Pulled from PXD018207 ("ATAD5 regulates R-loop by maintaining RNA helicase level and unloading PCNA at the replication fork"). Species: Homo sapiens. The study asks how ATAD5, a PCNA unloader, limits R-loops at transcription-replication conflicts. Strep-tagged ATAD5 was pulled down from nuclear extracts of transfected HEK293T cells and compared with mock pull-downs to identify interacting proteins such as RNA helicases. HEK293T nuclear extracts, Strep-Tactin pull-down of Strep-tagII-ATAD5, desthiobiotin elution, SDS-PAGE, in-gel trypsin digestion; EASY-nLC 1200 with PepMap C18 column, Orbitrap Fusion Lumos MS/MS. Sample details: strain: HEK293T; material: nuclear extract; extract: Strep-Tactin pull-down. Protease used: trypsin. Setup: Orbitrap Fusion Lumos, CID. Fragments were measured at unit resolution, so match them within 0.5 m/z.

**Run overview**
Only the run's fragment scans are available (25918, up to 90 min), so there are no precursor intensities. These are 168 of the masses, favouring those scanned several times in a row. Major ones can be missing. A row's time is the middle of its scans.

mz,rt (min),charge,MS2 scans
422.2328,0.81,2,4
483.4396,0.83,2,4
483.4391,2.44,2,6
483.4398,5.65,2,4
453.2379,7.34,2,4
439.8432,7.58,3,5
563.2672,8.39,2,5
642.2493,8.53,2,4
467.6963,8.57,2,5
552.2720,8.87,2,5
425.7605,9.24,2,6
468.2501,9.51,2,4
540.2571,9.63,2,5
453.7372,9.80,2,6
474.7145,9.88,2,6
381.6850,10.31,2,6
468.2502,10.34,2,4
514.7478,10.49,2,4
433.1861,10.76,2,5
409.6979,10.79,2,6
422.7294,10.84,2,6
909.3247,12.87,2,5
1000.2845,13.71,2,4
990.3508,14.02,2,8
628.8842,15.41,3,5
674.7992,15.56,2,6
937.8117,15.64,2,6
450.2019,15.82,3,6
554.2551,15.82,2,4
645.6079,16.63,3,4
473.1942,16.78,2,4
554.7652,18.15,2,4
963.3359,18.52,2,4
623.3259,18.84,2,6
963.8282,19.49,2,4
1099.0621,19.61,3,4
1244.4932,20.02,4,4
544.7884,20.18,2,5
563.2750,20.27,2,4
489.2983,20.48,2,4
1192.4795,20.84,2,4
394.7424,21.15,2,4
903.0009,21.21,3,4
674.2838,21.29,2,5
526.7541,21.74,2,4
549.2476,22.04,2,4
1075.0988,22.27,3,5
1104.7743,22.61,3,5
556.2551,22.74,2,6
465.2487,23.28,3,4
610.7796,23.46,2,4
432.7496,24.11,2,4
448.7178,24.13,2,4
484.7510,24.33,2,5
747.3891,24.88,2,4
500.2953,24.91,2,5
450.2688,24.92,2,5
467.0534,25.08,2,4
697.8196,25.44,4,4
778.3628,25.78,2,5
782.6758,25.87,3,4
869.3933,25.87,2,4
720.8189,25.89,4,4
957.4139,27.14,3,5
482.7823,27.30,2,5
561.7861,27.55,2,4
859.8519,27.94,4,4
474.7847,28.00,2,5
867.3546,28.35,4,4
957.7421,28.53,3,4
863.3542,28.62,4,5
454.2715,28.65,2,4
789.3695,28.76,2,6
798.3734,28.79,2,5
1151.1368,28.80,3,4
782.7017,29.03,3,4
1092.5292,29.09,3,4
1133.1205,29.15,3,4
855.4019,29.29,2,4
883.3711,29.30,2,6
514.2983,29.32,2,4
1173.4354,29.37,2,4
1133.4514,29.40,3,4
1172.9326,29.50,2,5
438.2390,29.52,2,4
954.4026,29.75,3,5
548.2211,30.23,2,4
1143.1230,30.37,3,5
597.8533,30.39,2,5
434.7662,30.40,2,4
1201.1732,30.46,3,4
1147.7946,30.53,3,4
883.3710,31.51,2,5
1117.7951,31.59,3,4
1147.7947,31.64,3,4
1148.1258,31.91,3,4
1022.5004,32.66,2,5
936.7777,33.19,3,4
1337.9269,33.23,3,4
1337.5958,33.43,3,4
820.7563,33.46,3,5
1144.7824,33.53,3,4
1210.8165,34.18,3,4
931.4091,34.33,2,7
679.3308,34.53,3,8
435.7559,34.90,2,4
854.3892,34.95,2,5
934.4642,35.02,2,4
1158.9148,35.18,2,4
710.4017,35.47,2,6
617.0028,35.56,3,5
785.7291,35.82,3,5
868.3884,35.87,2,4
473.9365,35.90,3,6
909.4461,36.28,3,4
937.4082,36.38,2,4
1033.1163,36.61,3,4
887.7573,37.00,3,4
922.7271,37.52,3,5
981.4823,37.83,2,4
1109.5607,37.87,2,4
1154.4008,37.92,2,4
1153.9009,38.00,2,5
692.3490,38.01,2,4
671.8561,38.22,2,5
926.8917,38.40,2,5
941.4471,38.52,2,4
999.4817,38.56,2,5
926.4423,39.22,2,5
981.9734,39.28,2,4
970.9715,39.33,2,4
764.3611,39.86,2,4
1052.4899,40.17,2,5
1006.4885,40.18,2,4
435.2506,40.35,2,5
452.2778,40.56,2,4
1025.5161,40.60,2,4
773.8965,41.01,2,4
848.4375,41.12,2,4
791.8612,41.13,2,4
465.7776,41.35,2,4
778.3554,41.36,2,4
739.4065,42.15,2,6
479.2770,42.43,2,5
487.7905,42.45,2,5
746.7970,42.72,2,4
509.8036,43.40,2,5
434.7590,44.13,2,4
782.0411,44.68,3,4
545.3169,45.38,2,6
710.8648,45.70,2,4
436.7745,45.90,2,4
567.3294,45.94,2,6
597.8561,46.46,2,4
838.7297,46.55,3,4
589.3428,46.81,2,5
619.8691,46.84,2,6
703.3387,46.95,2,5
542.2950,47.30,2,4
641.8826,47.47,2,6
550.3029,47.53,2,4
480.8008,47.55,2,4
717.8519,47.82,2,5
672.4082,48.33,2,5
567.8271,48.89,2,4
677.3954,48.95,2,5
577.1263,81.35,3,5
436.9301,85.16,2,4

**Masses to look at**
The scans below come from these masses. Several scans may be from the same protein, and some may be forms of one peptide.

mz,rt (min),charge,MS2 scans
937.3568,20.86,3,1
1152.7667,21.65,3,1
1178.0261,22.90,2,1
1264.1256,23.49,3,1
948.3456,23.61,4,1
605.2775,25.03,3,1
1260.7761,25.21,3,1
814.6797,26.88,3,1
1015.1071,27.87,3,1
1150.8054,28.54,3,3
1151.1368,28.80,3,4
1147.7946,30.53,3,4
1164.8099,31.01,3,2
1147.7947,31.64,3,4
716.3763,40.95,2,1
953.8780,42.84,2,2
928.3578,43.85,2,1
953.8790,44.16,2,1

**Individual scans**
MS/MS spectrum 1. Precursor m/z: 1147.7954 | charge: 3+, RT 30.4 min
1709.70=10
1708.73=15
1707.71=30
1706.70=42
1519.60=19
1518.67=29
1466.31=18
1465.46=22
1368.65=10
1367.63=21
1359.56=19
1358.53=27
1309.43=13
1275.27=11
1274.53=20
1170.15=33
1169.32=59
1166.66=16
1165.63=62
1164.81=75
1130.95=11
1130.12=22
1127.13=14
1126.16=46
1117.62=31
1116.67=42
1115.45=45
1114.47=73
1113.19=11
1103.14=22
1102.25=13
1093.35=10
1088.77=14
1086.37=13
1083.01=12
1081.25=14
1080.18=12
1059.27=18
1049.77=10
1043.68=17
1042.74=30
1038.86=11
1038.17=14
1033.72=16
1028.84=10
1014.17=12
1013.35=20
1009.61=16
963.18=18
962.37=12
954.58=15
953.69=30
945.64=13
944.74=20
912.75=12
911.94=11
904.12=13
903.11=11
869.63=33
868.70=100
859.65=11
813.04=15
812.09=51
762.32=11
What it could be:
1) VSC(cam)HTTC(cam)YRPTC(cam)VISTC(triox)PRPLC(cam)C(cam)ASSC(cam)C(cam) [tentative]
Ions assigned: y(9) at 1114.47; y(11) at 1367.63; y(12) at 1518.67; y(14) at 1706.70; b(8) at 1009.61; b(12)^2 at 762.32; b(14)^2 at 868.70; b(15)^2 at 911.94; b(17)^2 at 1038.17; b(19)^2 at 1164.81; b(24)^2 at 1465.46; b(14)-18^2 at 859.65; b(15)-18^2 at 903.11; b(13)^2 or y(20)^3 at 812.09; b(16)-18^2 or b(23)^3 at 953.69; y(9) M+1 at 1115.45; y(11) M+1 at 1368.65; y(12) M+1 at 1519.60; y(14) M+1 at 1707.71

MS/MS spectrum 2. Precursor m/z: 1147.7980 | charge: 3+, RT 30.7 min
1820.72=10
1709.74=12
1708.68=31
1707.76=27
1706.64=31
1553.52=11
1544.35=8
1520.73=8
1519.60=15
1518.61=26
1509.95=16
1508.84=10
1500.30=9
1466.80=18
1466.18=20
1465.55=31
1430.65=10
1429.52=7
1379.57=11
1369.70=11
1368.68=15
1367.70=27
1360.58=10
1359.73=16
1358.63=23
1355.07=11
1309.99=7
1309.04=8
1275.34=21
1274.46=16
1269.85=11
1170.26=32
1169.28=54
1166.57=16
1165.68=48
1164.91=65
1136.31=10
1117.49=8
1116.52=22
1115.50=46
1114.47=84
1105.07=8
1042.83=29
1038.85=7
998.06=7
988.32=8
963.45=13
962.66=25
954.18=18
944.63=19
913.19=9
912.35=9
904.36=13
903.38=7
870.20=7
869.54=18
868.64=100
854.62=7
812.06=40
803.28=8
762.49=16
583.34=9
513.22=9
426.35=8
What it could be:
1) VSC(cam)HTTC(cam)YRPTC(cam)VISTC(cam)PRPLC(triox)C(cam)ASSC(cam)C(cam) [doubtful]
Ions assigned: y(3) at 426.35; y(4) at 513.22; y(11) at 1358.63; y(12) at 1518.61; y(14) at 1706.64; b(9)^2 at 583.34; b(12)^2 at 762.49; b(14)^2 at 868.64; b(15)^2 at 912.35; b(16)^2 at 962.66; b(17)^2 at 1042.83; b(19)^2 at 1169.28; b(21)^2 at 1274.46; b(24)^2 at 1465.55; b(25)^2 at 1508.84; b(13)^2 or y(20)^3 at 812.06; y(11) M+1 at 1359.73; y(12) M+1 at 1519.60; y(14) M+1 at 1707.76

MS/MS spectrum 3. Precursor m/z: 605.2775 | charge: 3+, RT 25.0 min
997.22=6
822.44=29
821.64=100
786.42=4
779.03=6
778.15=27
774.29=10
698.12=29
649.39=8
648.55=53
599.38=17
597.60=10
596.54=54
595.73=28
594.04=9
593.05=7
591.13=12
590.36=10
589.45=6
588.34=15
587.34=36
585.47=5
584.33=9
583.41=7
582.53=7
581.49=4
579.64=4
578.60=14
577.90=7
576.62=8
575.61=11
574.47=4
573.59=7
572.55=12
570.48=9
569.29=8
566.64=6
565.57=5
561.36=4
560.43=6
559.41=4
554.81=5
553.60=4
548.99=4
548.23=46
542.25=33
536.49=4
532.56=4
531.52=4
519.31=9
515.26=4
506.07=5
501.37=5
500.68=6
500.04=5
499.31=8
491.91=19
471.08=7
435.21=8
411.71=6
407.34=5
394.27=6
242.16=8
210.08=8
What it could be:
1) TASC(cam)VSLLC(cam)RPM(ox)C(cam)SR [confident]
Ions assigned: y(4) at 569.29; y(7)^2 at 491.91; y(10)^2 at 648.55; y(11)^2 at 698.12; y(12)^2 at 778.15; y(13)^2 at 821.64; b(5) at 519.31; b(3)-18 at 242.16; y(8)^2 or y(13)^3 at 548.23; precursor-18^3 at 599.38

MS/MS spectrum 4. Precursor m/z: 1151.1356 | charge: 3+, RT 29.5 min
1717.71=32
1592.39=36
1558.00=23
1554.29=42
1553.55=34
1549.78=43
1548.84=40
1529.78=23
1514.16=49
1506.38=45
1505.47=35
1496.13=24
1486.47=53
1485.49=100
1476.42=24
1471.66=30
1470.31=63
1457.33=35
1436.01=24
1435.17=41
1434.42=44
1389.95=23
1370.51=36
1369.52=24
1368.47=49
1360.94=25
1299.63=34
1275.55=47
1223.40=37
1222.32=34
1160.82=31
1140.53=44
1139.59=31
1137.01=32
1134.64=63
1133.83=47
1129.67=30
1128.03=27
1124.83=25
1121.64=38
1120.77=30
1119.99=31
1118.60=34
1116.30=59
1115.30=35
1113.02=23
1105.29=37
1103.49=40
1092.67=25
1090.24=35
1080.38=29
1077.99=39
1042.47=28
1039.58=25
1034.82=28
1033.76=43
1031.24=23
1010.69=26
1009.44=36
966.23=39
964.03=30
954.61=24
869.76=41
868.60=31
What it could be:
1) VSC(cam)HTTC(cam)YRPTC(cam)VISTC(cam)PR(cit)PLC(cam)C(cam)ASSC(cam)C(cam) [doubtful]
Ions assigned: y(11) at 1368.47; y(20)^2 at 1222.32; y(25)^2 at 1553.55; b(8) at 1009.44; b(14)^2 at 868.60; b(17)^2 at 1042.47; b(24)^2 at 1470.31; y(23)^2 or b(23)^2 at 1434.42; y(11) M+1 at 1369.52

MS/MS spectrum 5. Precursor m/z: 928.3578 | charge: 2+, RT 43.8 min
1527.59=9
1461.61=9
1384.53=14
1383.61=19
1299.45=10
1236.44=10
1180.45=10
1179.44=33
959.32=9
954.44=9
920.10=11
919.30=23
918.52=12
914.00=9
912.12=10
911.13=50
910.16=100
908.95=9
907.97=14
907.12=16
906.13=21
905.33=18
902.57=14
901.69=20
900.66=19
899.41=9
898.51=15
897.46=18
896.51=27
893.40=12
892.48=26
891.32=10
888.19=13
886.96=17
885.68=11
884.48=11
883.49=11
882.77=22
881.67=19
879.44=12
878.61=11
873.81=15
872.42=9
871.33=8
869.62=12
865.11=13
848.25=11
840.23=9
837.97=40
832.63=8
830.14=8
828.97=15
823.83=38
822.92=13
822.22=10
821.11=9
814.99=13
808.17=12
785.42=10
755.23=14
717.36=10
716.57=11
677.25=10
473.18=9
What it could be:
1) SC(triox)RPSC(cam)YGGYGFSGFY [fairly confident]
Ions assigned: y(4) at 473.18; y(6) at 677.25; y(7) at 840.23; y(9) at 954.44; y(13) at 1461.61; b(8) at 959.32; b(10) at 1179.44; b(11) at 1236.44; b(12) at 1383.61; b(14) at 1527.59; b(15)^2 at 837.97; y(8)-18 at 879.44; precursor-18^2 at 919.30; b(10) M+1 at 1180.45; b(12) M+1 at 1384.53

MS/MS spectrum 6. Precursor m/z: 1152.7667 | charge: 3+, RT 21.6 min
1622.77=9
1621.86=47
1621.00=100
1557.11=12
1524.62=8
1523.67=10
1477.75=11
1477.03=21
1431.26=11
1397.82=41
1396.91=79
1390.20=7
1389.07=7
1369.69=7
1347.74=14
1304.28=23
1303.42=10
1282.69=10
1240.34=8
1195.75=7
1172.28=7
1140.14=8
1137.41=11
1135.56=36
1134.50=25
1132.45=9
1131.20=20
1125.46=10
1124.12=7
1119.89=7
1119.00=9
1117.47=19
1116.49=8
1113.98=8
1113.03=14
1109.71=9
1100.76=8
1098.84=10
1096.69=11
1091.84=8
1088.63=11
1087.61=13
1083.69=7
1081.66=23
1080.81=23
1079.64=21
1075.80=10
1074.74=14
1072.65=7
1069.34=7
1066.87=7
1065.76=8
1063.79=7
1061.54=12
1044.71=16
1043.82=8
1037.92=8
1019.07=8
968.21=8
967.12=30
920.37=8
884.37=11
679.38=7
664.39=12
What it could be:
1) TTC(cam)C(cam)RPSC(cam)C(cam)VSSC(cam)C(cam)RPQC(cam)C(cam)QSVC(cam)C(cam)QPT [fairly confident]
Ions assigned: y(16)^2 at 1044.71; y(18)^2 at 1137.41; b(5) at 679.38; b(11) at 1369.69; b(15)^2 at 967.12; b(20)^2 at 1303.42; b(22)^2 at 1396.91; b(23)^2 at 1477.03; b(25)^2 at 1621.00

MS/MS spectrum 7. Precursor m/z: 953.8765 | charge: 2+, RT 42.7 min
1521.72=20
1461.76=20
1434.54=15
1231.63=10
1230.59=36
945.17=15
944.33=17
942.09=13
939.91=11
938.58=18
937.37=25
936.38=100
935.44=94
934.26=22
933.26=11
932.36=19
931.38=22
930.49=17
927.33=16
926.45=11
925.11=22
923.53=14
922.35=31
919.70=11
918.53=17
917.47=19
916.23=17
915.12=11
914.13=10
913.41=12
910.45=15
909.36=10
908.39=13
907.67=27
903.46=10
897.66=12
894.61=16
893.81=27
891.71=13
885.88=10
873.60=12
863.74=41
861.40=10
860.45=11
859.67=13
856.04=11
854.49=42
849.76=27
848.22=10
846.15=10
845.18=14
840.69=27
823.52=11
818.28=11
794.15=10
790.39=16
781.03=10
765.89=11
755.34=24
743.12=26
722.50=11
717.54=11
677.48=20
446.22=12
Compared with scan 5, the neutral mass is about 51.04 Da heavier. The peaks in common include that scan's y(6) and y(13). Moved by the same mass, divided by the ion's charge: scan 5's b(10) to 1230.59, b(15)^2 to 863.74.
What it could be:
1) (ac)-SC(cam)RPSC(cam)YGGYGFSGFY [fairly confident]
Ions assigned: y(6) at 677.48; y(8) at 897.66; y(13) at 1461.76; b(3) at 446.22; b(6) at 790.39; b(10) at 1230.59; b(13) at 1521.72; b(15)^2 at 863.74; b(7)-18 at 935.44; b(7)-17 at 936.38; b(15)-18^2 at 854.49; b(7)-17 M+1 at 937.37; b(10) M+1 at 1231.63

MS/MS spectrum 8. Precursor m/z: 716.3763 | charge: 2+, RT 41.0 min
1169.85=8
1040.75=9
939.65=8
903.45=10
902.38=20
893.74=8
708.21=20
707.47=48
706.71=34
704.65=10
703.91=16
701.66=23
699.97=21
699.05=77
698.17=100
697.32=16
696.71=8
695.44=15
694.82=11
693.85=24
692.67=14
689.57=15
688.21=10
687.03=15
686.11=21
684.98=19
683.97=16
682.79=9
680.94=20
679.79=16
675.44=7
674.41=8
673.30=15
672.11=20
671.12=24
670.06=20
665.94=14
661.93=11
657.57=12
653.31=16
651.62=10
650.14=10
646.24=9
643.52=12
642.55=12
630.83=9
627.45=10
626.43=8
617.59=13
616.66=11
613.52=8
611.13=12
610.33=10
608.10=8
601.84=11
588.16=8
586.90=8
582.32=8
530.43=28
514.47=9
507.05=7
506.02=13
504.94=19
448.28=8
What it could be:
1) FRLLPVGGSLEDE [confident]
Ions assigned: y(9) at 902.38; b(4) at 530.43; b(5) at 627.45; b(10) at 1040.75; b(11) at 1169.85; b(5)-17 at 610.33; precursor-18^2 at 707.47; y(9) M+1 at 903.45

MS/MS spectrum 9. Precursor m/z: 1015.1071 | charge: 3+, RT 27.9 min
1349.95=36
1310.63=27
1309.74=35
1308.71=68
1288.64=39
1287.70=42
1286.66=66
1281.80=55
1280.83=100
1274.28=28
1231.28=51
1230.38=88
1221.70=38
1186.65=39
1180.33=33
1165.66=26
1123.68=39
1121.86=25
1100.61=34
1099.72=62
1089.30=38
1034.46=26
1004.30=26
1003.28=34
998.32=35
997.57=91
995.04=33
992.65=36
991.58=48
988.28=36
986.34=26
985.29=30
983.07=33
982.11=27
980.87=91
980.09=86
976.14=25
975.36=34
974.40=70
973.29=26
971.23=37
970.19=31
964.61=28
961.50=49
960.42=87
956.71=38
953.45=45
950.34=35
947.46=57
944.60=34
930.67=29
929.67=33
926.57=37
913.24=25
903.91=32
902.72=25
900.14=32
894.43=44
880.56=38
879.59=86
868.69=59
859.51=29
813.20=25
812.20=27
What it could be:
1) VSC(cam)HTTC(cam)YRPTC(cam)VISTC(cam)PRPLC(cam)C(cam)AS [leaning]
Ions assigned: y(8) at 960.42; y(10) at 1221.70; y(11) at 1308.71; y(18)^2 at 1099.72; y(20)^2 at 1230.38; y(21)^2 at 1280.83; b(9) at 1165.66; b(14)^2 at 868.69; b(21)^2 at 1274.28; b(14)-18^2 at 859.51; b(13)^2 or b(20)^3 at 812.20; y(8) M+1 at 961.50; y(11) M+1 at 1309.74

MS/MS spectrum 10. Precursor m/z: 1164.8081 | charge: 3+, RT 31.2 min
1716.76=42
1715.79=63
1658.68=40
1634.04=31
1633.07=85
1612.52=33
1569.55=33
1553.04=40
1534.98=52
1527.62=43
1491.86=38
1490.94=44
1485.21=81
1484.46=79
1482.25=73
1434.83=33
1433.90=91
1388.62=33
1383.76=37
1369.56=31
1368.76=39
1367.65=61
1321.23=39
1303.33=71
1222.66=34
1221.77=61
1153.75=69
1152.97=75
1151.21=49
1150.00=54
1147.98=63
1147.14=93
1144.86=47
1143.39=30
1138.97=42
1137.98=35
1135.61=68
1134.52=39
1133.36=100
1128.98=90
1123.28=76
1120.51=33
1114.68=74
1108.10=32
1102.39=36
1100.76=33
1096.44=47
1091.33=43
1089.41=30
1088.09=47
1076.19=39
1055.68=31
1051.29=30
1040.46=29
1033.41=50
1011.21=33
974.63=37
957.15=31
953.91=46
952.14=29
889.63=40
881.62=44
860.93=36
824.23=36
What it could be:
1) (ac)-VSC(cam)HTTC(cam)YRPTC(cam)VISTC(cam)PRPLC(cam)C(cam)ASSC(cam)C(cam) [doubtful]
Ions assigned: y(9) at 1114.68; y(11) at 1367.65; y(12) at 1527.62; y(14) at 1715.79; y(19)^2 at 1143.39; y(20)^2 at 1221.77; y(21)^2 at 1303.33; y(23)^2 at 1433.90; y(24)^2 at 1484.46; y(25)^2 at 1553.04; y(26)^2 at 1633.07; b(14)^2 at 889.63; b(24)^2 at 1490.94; y(11) M+1 at 1368.76; y(14) M+1 at 1716.76

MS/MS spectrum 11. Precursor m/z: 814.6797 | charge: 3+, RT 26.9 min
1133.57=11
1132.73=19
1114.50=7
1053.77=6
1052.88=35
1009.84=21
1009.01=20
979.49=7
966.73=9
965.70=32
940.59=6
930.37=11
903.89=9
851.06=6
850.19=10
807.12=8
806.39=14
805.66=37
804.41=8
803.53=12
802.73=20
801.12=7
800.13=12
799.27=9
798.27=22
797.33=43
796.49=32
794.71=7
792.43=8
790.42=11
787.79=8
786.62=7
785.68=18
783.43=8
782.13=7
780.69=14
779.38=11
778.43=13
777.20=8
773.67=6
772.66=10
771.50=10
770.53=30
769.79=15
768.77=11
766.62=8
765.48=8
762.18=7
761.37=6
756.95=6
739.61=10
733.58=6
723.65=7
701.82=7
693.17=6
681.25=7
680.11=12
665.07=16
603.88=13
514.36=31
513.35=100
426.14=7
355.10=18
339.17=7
What it could be:
1) RPTC(cam)VISTC(cam)PRPLC(cam)C(cam)ASSC(cam)C(cam) [fairly confident]
Ions assigned: y(2) at 339.17; y(3) at 426.14; y(4) at 513.35; y(9) at 1114.50; b(3) at 355.10; b(11)^2 at 665.07; b(13)^2 at 769.79; b(14)^2 at 850.19; b(15)^2 at 930.37; b(16)^2 at 965.70; b(17)^2 at 1009.01; b(18)^2 at 1052.88; b(19)^2 at 1132.73; b(7)-18 at 796.49; b(7)-17 at 797.33; y(4) M+1 at 514.36; b(7)-17 M+1 at 798.27

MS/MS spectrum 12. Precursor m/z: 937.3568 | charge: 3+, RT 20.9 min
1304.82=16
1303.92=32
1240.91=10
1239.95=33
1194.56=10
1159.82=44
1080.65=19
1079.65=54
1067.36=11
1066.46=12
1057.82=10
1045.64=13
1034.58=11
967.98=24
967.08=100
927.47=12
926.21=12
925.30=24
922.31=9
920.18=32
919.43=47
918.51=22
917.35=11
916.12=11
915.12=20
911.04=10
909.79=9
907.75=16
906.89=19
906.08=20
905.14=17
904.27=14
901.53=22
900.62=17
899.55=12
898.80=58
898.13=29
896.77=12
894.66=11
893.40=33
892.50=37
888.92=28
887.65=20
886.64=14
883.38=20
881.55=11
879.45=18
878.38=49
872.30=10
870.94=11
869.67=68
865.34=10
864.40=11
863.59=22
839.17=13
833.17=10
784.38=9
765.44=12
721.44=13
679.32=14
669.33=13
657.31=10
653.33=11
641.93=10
Relative to scan 6, this peptide measures about 646.23 Da lighter. Shared peaks include scan 6's b(5), b(15)^2 and b(20)^2. Shifted by that mass, divided by the ion's charge: that scan's y(16)^2 to 721.44 (y(11)^2 here).
What it could be:
1) TTC(cam)C(cam)RPSC(cam)C(cam)VSSC(cam)C(cam)RPQC(cam)C(cam)QSV [confident]
Ions assigned: y(5) at 653.33; y(7) at 878.38; y(8) at 1034.58; y(9) at 1194.56; y(11)^2 at 721.44; y(14)^2 at 894.66; y(17)^2 at 1066.46; b(5) at 679.32; b(10)^2 at 641.93; b(14)^2 at 888.92; b(15)^2 at 967.08; b(17)^2 at 1079.65; b(18)^2 at 1159.82; b(20)^2 at 1303.92; b(20)^3 at 869.67; y(7) M+1 at 879.45

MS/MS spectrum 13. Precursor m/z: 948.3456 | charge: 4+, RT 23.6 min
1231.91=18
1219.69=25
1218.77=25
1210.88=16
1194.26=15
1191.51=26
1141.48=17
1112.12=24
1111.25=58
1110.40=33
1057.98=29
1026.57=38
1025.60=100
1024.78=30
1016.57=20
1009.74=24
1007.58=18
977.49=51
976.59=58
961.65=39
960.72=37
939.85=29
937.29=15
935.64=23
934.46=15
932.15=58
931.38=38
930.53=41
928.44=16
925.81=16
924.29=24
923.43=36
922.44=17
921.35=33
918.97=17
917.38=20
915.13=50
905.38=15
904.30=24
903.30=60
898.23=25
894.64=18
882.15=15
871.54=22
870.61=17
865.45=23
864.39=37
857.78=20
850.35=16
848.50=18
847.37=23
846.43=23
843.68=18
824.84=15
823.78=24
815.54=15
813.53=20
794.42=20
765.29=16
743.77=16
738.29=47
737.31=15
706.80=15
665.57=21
What it could be:
1) VNSC(cam)C(cam)GSVC(cam)SDQGC(cam)GLEN(deam)C(cam)C(cam)RPSC(cam)C(cam)QTTC(cam)C(cam)R [tentative]
2) VNSC(cam)C(cam)GSVC(cam)SDQGC(cam)GLENC(cam)C(cam)RPSC(cam)C(cam)Q(deam)TTC(cam)C(cam)R [doubtful]
3) VNSC(cam)C(cam)GSVC(cam)SDQGC(cam)GLENC(cam)C(cam)RPSC(cam)C(cam)QTTC(cam)C(cam)R as its M+1 isotope [doubtful]
Ions assigned, taking the likeliest candidate: y(15)^2 at 1025.60; y(17)^2 at 1110.40; y(22)^3 at 923.43; y(23)^3 at 976.59; b(7) at 765.29; b(8) at 864.39; b(16)^2 at 871.54; b(8)-17 at 847.37; b(8) M+1 at 865.45

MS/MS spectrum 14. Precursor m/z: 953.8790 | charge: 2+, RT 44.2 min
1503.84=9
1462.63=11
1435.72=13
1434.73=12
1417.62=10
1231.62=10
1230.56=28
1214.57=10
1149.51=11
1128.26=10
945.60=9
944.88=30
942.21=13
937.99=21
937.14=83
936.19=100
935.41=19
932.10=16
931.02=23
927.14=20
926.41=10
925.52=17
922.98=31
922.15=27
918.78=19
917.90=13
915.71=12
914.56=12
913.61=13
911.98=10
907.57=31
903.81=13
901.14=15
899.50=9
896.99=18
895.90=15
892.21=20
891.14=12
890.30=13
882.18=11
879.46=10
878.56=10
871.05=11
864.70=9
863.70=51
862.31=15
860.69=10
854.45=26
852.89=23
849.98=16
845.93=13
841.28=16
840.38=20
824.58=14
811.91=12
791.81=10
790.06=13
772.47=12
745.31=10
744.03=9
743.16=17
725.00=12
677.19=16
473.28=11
What it could be:
1) (ac)-SC(cam)RPSC(cam)YGGYGFSGFY [tentative]
Ions assigned: y(4) at 473.28; y(6) at 677.19; y(7) at 840.38; b(10) at 1230.56; b(15)^2 at 863.70; b(7)-18 at 935.41; b(7)-17 at 936.19; b(6) or b(14)^2 at 790.06; precursor-18^2 at 944.88; b(10) M+1 at 1231.62

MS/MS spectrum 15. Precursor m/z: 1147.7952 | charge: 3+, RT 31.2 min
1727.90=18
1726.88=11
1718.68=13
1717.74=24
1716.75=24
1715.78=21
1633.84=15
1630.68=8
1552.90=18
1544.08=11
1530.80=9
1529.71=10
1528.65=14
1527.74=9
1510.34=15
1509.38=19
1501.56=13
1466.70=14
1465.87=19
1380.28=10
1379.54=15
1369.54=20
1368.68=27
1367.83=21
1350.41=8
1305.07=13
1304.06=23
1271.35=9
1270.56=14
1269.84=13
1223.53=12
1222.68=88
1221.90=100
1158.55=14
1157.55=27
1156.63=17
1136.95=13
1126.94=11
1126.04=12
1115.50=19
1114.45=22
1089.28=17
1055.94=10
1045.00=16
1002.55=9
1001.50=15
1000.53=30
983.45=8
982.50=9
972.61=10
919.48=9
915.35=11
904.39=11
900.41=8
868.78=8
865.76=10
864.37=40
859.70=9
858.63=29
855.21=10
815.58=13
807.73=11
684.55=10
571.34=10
What it could be:
1) VSC(cam)HTTC(triox)YRPTC(cam)VISTC(cam)PRPLC(cam)C(cam)ASSC(cam)C(cam) [doubtful]
Ions assigned: y(7) at 904.39; y(9) at 1114.45; y(10) at 1270.56; y(11) at 1367.83; y(11)^2 at 684.55; y(12) at 1527.74; y(14) at 1715.78; y(14)^2 at 858.63; y(15)^2 at 915.35; y(20)^2 at 1221.90; b(8) at 1000.53; b(9) at 1156.63; b(13)^2 at 807.73; b(14) at 1726.88; b(14)^2 at 864.37; b(21)^2 at 1269.84; b(22)^3 at 900.41; b(8)-18 at 982.50; b(14)-18^2 at 855.21; b(8) M+1 at 1001.50; y(9) M+1 at 1115.50; y(14) M+1 at 1716.75

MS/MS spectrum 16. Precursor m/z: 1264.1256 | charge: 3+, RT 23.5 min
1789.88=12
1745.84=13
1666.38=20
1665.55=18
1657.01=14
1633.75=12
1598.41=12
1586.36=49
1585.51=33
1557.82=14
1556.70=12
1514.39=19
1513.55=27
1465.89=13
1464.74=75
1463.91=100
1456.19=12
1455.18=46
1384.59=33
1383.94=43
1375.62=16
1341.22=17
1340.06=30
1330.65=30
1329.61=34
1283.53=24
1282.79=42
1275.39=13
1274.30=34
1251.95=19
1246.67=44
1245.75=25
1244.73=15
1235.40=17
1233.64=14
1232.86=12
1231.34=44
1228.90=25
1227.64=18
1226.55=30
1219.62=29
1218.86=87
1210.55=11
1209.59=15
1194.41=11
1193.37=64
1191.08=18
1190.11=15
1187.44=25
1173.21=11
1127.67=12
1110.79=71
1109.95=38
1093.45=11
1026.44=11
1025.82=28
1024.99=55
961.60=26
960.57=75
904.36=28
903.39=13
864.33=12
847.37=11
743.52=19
What it could be:
1) VNSC(cam)C(cam)GSVC(cam)SDQ(deam)GC(cam)GLENC(cam)C(cam)RPSC(cam)C(cam)QTTC(cam)C(cam)R [tentative]
2) VNSC(cam)C(cam)GSVC(cam)SDQGC(cam)GLEN(deam)C(cam)C(cam)RPSC(cam)C(cam)QTTC(cam)C(cam)R [doubtful]
3) VNSC(cam)C(cam)GSVC(cam)SDQGC(cam)GLENC(cam)C(cam)RPSC(cam)C(cam)QTTC(cam)C(cam)R as its M+1 isotope [doubtful]
Ions assigned, taking the likeliest candidate: y(10) at 1329.61; y(11)^2 at 743.52; y(13)^2 at 903.39; y(14)^2 at 960.57; y(15)^2 at 1024.99; y(17)^2 at 1109.95; y(18)^2 at 1190.11; y(19)^2 at 1218.86; y(20)^2 at 1282.79; y(22)^2 at 1383.94; y(23)^2 at 1463.91; y(24)^2 at 1513.55; y(26)^2 at 1585.51; y(27)^2 at 1665.55; y(27)^3 at 1110.79; y(28)^2 at 1745.84; y(29)^3 at 1193.37; b(8) at 864.33; b(11) at 1226.55; b(27)^2 at 1598.41; b(8)-17 at 847.37; b(10)-18 at 1093.45; b(21)^2 or y(30)^3 at 1231.34; b(11) M+1 at 1227.64; y(10) M+1 at 1330.65

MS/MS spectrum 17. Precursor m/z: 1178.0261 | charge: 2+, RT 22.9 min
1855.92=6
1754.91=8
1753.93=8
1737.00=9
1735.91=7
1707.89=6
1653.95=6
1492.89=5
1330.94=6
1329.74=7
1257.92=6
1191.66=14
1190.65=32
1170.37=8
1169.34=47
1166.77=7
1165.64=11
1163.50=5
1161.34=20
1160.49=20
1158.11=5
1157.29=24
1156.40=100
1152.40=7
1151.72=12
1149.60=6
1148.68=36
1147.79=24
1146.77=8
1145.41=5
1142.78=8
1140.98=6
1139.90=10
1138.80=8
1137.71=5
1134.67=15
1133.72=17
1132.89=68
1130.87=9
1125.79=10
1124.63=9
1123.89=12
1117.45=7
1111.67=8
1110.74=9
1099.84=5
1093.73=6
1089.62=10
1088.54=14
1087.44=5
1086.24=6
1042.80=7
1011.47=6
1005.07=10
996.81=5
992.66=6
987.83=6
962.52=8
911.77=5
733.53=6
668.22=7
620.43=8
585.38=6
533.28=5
What it could be:
1) VSC(cam)HTTC(cam)YRPTC(cam)VISTC(cam)PR [confident]
Ions assigned: y(4) at 533.28; y(5) at 620.43; y(6) at 733.53; y(8) at 992.66; y(10) at 1190.65; y(16)^2 at 1005.07; b(5) at 585.38; b(9) at 1165.64; b(14) at 1735.91; b(16)^2 at 962.52; y(11)-17 at 1329.74; b(6)-18 at 668.22; precursor-18^2 at 1169.34; b(9) M+1 at 1166.77; y(10) M+1 at 1191.66; b(14) M+1 at 1737.00

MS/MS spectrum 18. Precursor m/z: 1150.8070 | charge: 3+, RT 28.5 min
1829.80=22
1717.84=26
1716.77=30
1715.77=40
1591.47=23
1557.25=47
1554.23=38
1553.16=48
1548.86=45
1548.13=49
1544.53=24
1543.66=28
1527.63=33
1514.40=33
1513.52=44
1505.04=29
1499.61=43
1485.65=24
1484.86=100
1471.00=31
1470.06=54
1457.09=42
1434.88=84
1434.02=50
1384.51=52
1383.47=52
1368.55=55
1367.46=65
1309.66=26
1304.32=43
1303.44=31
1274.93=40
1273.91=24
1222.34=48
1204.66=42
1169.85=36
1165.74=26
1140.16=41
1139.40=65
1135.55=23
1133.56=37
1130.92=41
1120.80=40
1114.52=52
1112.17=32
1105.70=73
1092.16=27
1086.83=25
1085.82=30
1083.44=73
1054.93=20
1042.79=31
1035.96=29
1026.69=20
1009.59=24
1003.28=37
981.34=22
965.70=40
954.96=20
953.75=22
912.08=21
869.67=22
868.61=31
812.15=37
Relative to scan 11, the neutral mass is about 1008.38 Da heavier. The peaks in common include that scan's y(9). Shifted by that mass, divided by the ion's charge: that scan's b(13)^2 to 1273.91 (b(21)^2 here), b(16)^2 to 1470.06 (b(24)^2 here), b(17)^2 to 1513.52 (b(25)^2 here).
What it could be:
1) VSC(cam)HTTC(cam)YRPTC(cam)VISTC(cam)PRPLC(cam)C(cam)ASSC(cam)C(cam) [confident]
Ions assigned: y(9) at 1114.52; y(11) at 1367.46; y(12) at 1527.63; y(14) at 1715.77; y(21)^2 at 1303.44; y(22)^2 at 1383.47; b(9) at 1165.74; b(14)^2 at 868.61; b(15)^2 at 912.08; b(17)^2 at 1042.79; b(21)^2 at 1273.91; b(24)^2 at 1470.06; b(25)^2 at 1513.52; y(25)-18^2 at 1543.66; a(8) at 981.34; b(13)^2 or b(20)^3 at 812.15; b(8) or b(25)^3 at 1009.59; y(23)^2 or b(23)^2 at 1434.02; y(11) M+1 at 1368.55; y(14) M+1 at 1716.77

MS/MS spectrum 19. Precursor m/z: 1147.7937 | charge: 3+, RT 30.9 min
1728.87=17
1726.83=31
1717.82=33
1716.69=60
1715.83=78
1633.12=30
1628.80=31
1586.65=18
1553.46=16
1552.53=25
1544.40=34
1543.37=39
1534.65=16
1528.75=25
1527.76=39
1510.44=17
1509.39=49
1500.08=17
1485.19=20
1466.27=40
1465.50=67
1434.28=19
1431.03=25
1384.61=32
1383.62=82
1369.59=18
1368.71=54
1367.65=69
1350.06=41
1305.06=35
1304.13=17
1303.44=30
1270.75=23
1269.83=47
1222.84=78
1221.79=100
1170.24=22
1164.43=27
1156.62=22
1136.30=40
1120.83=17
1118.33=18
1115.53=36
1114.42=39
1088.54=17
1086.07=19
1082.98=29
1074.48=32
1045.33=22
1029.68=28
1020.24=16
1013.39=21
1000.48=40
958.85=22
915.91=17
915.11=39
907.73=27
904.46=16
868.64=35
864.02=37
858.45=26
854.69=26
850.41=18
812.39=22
Compared with scan 18, this peptide measures about 9.04 Da lighter. Shared peaks include scan 18's y(9), y(11), y(12), y(14) and y(21)^2. Moved by the same mass, divided by the ion's charge: scan 18's b(9) to 1156.62, b(14)^2 to 864.02, b(15)^2 to 907.73, b(21)^2 to 1269.83, b(24)^2 to 1465.50.
What it could be:
1) VSC(triox)HTTC(cam)YRPTC(cam)VISTC(cam)PRPLC(cam)C(cam)ASSC(cam)C(cam) [leaning]
Ions assigned: y(7) at 904.46; y(9) at 1114.42; y(11) at 1367.65; y(12) at 1527.76; y(13) at 1628.80; y(14) at 1715.83; y(14)^2 at 858.45; y(15)^2 at 915.11; y(20)^2 at 1221.79; y(21)^2 at 1303.44; b(8) at 1000.48; b(9) at 1156.62; b(14) at 1726.83; b(14)^2 at 864.02; b(15)^2 at 907.73; b(19)^2 at 1164.43; b(21)^2 at 1269.83; b(22)^2 at 1350.06; b(24)^2 at 1465.50; b(26)^2 at 1552.53; y(26)^3 or y(18)-18^2 at 1086.07; y(11) M+1 at 1368.71; y(12) M+1 at 1528.75; y(14) M+1 at 1716.69

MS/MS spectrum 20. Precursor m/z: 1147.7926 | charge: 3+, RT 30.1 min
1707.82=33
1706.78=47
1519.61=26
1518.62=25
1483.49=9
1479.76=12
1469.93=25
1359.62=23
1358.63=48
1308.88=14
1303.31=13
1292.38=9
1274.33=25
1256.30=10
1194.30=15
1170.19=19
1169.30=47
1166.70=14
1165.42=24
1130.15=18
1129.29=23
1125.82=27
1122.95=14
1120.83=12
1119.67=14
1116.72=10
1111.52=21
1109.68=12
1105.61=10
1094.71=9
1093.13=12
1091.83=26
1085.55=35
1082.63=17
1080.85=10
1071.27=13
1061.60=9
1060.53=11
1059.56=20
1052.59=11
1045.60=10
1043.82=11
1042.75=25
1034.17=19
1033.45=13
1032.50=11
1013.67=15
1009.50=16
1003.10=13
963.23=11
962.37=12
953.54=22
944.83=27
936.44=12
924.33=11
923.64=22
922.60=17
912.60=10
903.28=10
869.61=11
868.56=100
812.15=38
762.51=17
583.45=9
What it could be:
1) VSC(cam)HTTC(cam)YRPTC(cam)VISTC(cam)PRPLC(cam)C(cam)ASSC(triox)C(cam) [doubtful]
Ions assigned: y(9) at 1105.61; y(11) at 1358.63; y(12) at 1518.62; y(14) at 1706.78; y(24)^2 at 1479.76; b(8) at 1009.50; b(9) at 1165.42; b(9)^2 at 583.45; b(12)^2 at 762.51; b(14)^2 at 868.56; b(16)^2 at 962.37; b(17)^2 at 1042.75; b(19)^2 at 1169.30; b(21)^2 at 1274.33; b(24)^2 at 1469.93; b(15)-18^2 or b(22)^3 at 903.28; b(16)-18^2 or y(23)^3 at 953.54; y(11) M+1 at 1359.62; y(12) M+1 at 1519.61; y(14) M+1 at 1707.82

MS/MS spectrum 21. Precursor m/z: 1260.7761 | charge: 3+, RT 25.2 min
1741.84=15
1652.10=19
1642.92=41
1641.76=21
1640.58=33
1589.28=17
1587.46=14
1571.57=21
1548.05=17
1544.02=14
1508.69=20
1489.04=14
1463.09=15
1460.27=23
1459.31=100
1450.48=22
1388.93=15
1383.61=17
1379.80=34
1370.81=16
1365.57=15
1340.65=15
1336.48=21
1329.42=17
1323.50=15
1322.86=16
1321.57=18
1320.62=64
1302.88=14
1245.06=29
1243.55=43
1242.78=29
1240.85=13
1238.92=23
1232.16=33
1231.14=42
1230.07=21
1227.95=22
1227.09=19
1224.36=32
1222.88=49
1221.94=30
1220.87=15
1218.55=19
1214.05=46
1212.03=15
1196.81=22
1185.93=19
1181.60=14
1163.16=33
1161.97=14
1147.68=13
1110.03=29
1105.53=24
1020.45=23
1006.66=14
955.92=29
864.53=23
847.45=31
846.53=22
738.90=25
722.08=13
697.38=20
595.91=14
What it could be:
1) VNSC(cam)C(cam)GSVC(cam)SDQGC(cam)GLENC(cam)C(cam)RPSC(cam)C(triox)QTTC(cam)C(cam)R [doubtful]
Ions assigned: y(5) at 697.38; y(10) at 1320.62; y(11)^2 at 738.90; y(14)^2 at 955.92; y(15)^2 at 1020.45; y(17)^2 at 1105.53; y(19)^2 at 1214.05; y(23)^2 at 1459.31; y(24)^2 at 1508.69; y(30)^3 at 1227.95; b(8) at 864.53; b(14) at 1571.57; b(21)^2 at 1231.14; b(23)^2 at 1322.86; b(12)-18 at 1336.48; b(21)-18^2 or y(30)-18^3 at 1221.94; y(10) M+1 at 1321.57

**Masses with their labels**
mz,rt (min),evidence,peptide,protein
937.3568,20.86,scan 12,TTC(cam)C(cam)RPSC(cam)C(cam)VSSC(cam)C(cam)RPQC(cam)C(cam)QSV,"KRTAP4-6 (or a close relative), a contaminant"
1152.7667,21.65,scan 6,TTC(cam)C(cam)RPSC(cam)C(cam)VSSC(cam)C(cam)RPQC(cam)C(cam)QSVC(cam)C(cam)QPT,"KRTAP4-6 (or a close relative), a contaminant"
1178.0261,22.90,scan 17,VSC(cam)HTTC(cam)YRPTC(cam)VISTC(cam)PR,"KRTAP4-6 (or a close relative), a contaminant"
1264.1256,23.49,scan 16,VNSC(cam)C(cam)GSVC(cam)SDQ(deam)GC(cam)GLENC(cam)C(cam)RPSC(cam)C(cam)QTTC(cam)C(cam)R (modification uncertain),"KRTAP4-12 (or a close relative), a contaminant"
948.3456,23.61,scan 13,VNSC(cam)C(cam)GSVC(cam)SDQGC(cam)GLEN(deam)C(cam)C(cam)RPSC(cam)C(cam)QTTC(cam)C(cam)R (only a guess),"KRTAP4-12 (or a close relative), a contaminant, if the peptide is right"
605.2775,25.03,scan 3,TASC(cam)VSLLC(cam)RPM(ox)C(cam)SR,"KRTAP10-6 (or a close relative), a contaminant"
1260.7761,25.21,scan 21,VNSC(cam)C(cam)GSVC(cam)SDQGC(cam)GLENC(cam)C(cam)RPSC(cam)C(triox)QTTC(cam)C(cam)R (only a guess),"KRTAP4-12 (or a close relative), a contaminant, if the peptide is right"
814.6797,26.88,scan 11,RPTC(cam)VISTC(cam)PRPLC(cam)C(cam)ASSC(cam)C(cam),"KRTAP4-6 (or a close relative), a contaminant"
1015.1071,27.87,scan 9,VSC(cam)HTTC(cam)YRPTC(cam)VISTC(cam)PRPLC(cam)C(cam)AS (uncertain),"KRTAP4-6 (or a close relative), a contaminant, if the peptide is right"
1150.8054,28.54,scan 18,VSC(cam)HTTC(cam)YRPTC(cam)VISTC(cam)PRPLC(cam)C(cam)ASSC(cam)C(cam),"KRTAP4-6 (or a close relative), a contaminant"
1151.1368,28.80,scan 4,VSC(cam)HTTC(cam)YRPTC(cam)VISTC(cam)PR(cit)PLC(cam)C(cam)ASSC(cam)C(cam) (only a guess),"KRTAP4-6 (or a close relative), a contaminant, if the peptide is right"
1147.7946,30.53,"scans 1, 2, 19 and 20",VSC(triox)HTTC(cam)YRPTC(cam)VISTC(cam)PRPLC(cam)C(cam)ASSC(cam)C(cam) (uncertain),"KRTAP4-6 (or a close relative), a contaminant, if the peptide is right"
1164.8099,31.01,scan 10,(ac)-VSC(cam)HTTC(cam)YRPTC(cam)VISTC(cam)PRPLC(cam)C(cam)ASSC(cam)C(cam) (only a guess),"KRTAP4-6 (or a close relative), a contaminant, if the peptide is right"
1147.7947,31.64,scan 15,VSC(cam)HTTC(triox)YRPTC(cam)VISTC(cam)PRPLC(cam)C(cam)ASSC(cam)C(cam) (only a guess),"KRTAP4-6 (or a close relative), a contaminant, if the peptide is right"
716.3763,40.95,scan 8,FRLLPVGGSLEDE,ASPRV1
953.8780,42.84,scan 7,(ac)-SC(cam)RPSC(cam)YGGYGFSGFY,"KRTAP19-5 (or a close relative), a contaminant"
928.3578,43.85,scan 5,SC(triox)RPSC(cam)YGGYGFSGFY,"KRTAP19-5 (or a close relative), a contaminant"
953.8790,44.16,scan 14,(ac)-SC(cam)RPSC(cam)YGGYGFSGFY (only a guess),"KRTAP19-5 (or a close relative), a contaminant, if the peptide is right"

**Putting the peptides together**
- Scans 6, 11, 12, 17 and 18: 5 peptides of Keratin-associated protein 4-6 (KRTAP4-6, Q9BYQ5), a common contaminant. These scans cover residues 33-59 and 178-205 of its 205 residues. Each could also come from a close relative. Scans 1, 2, 4, 9, 10, 15, 19 and 20 may belong here too.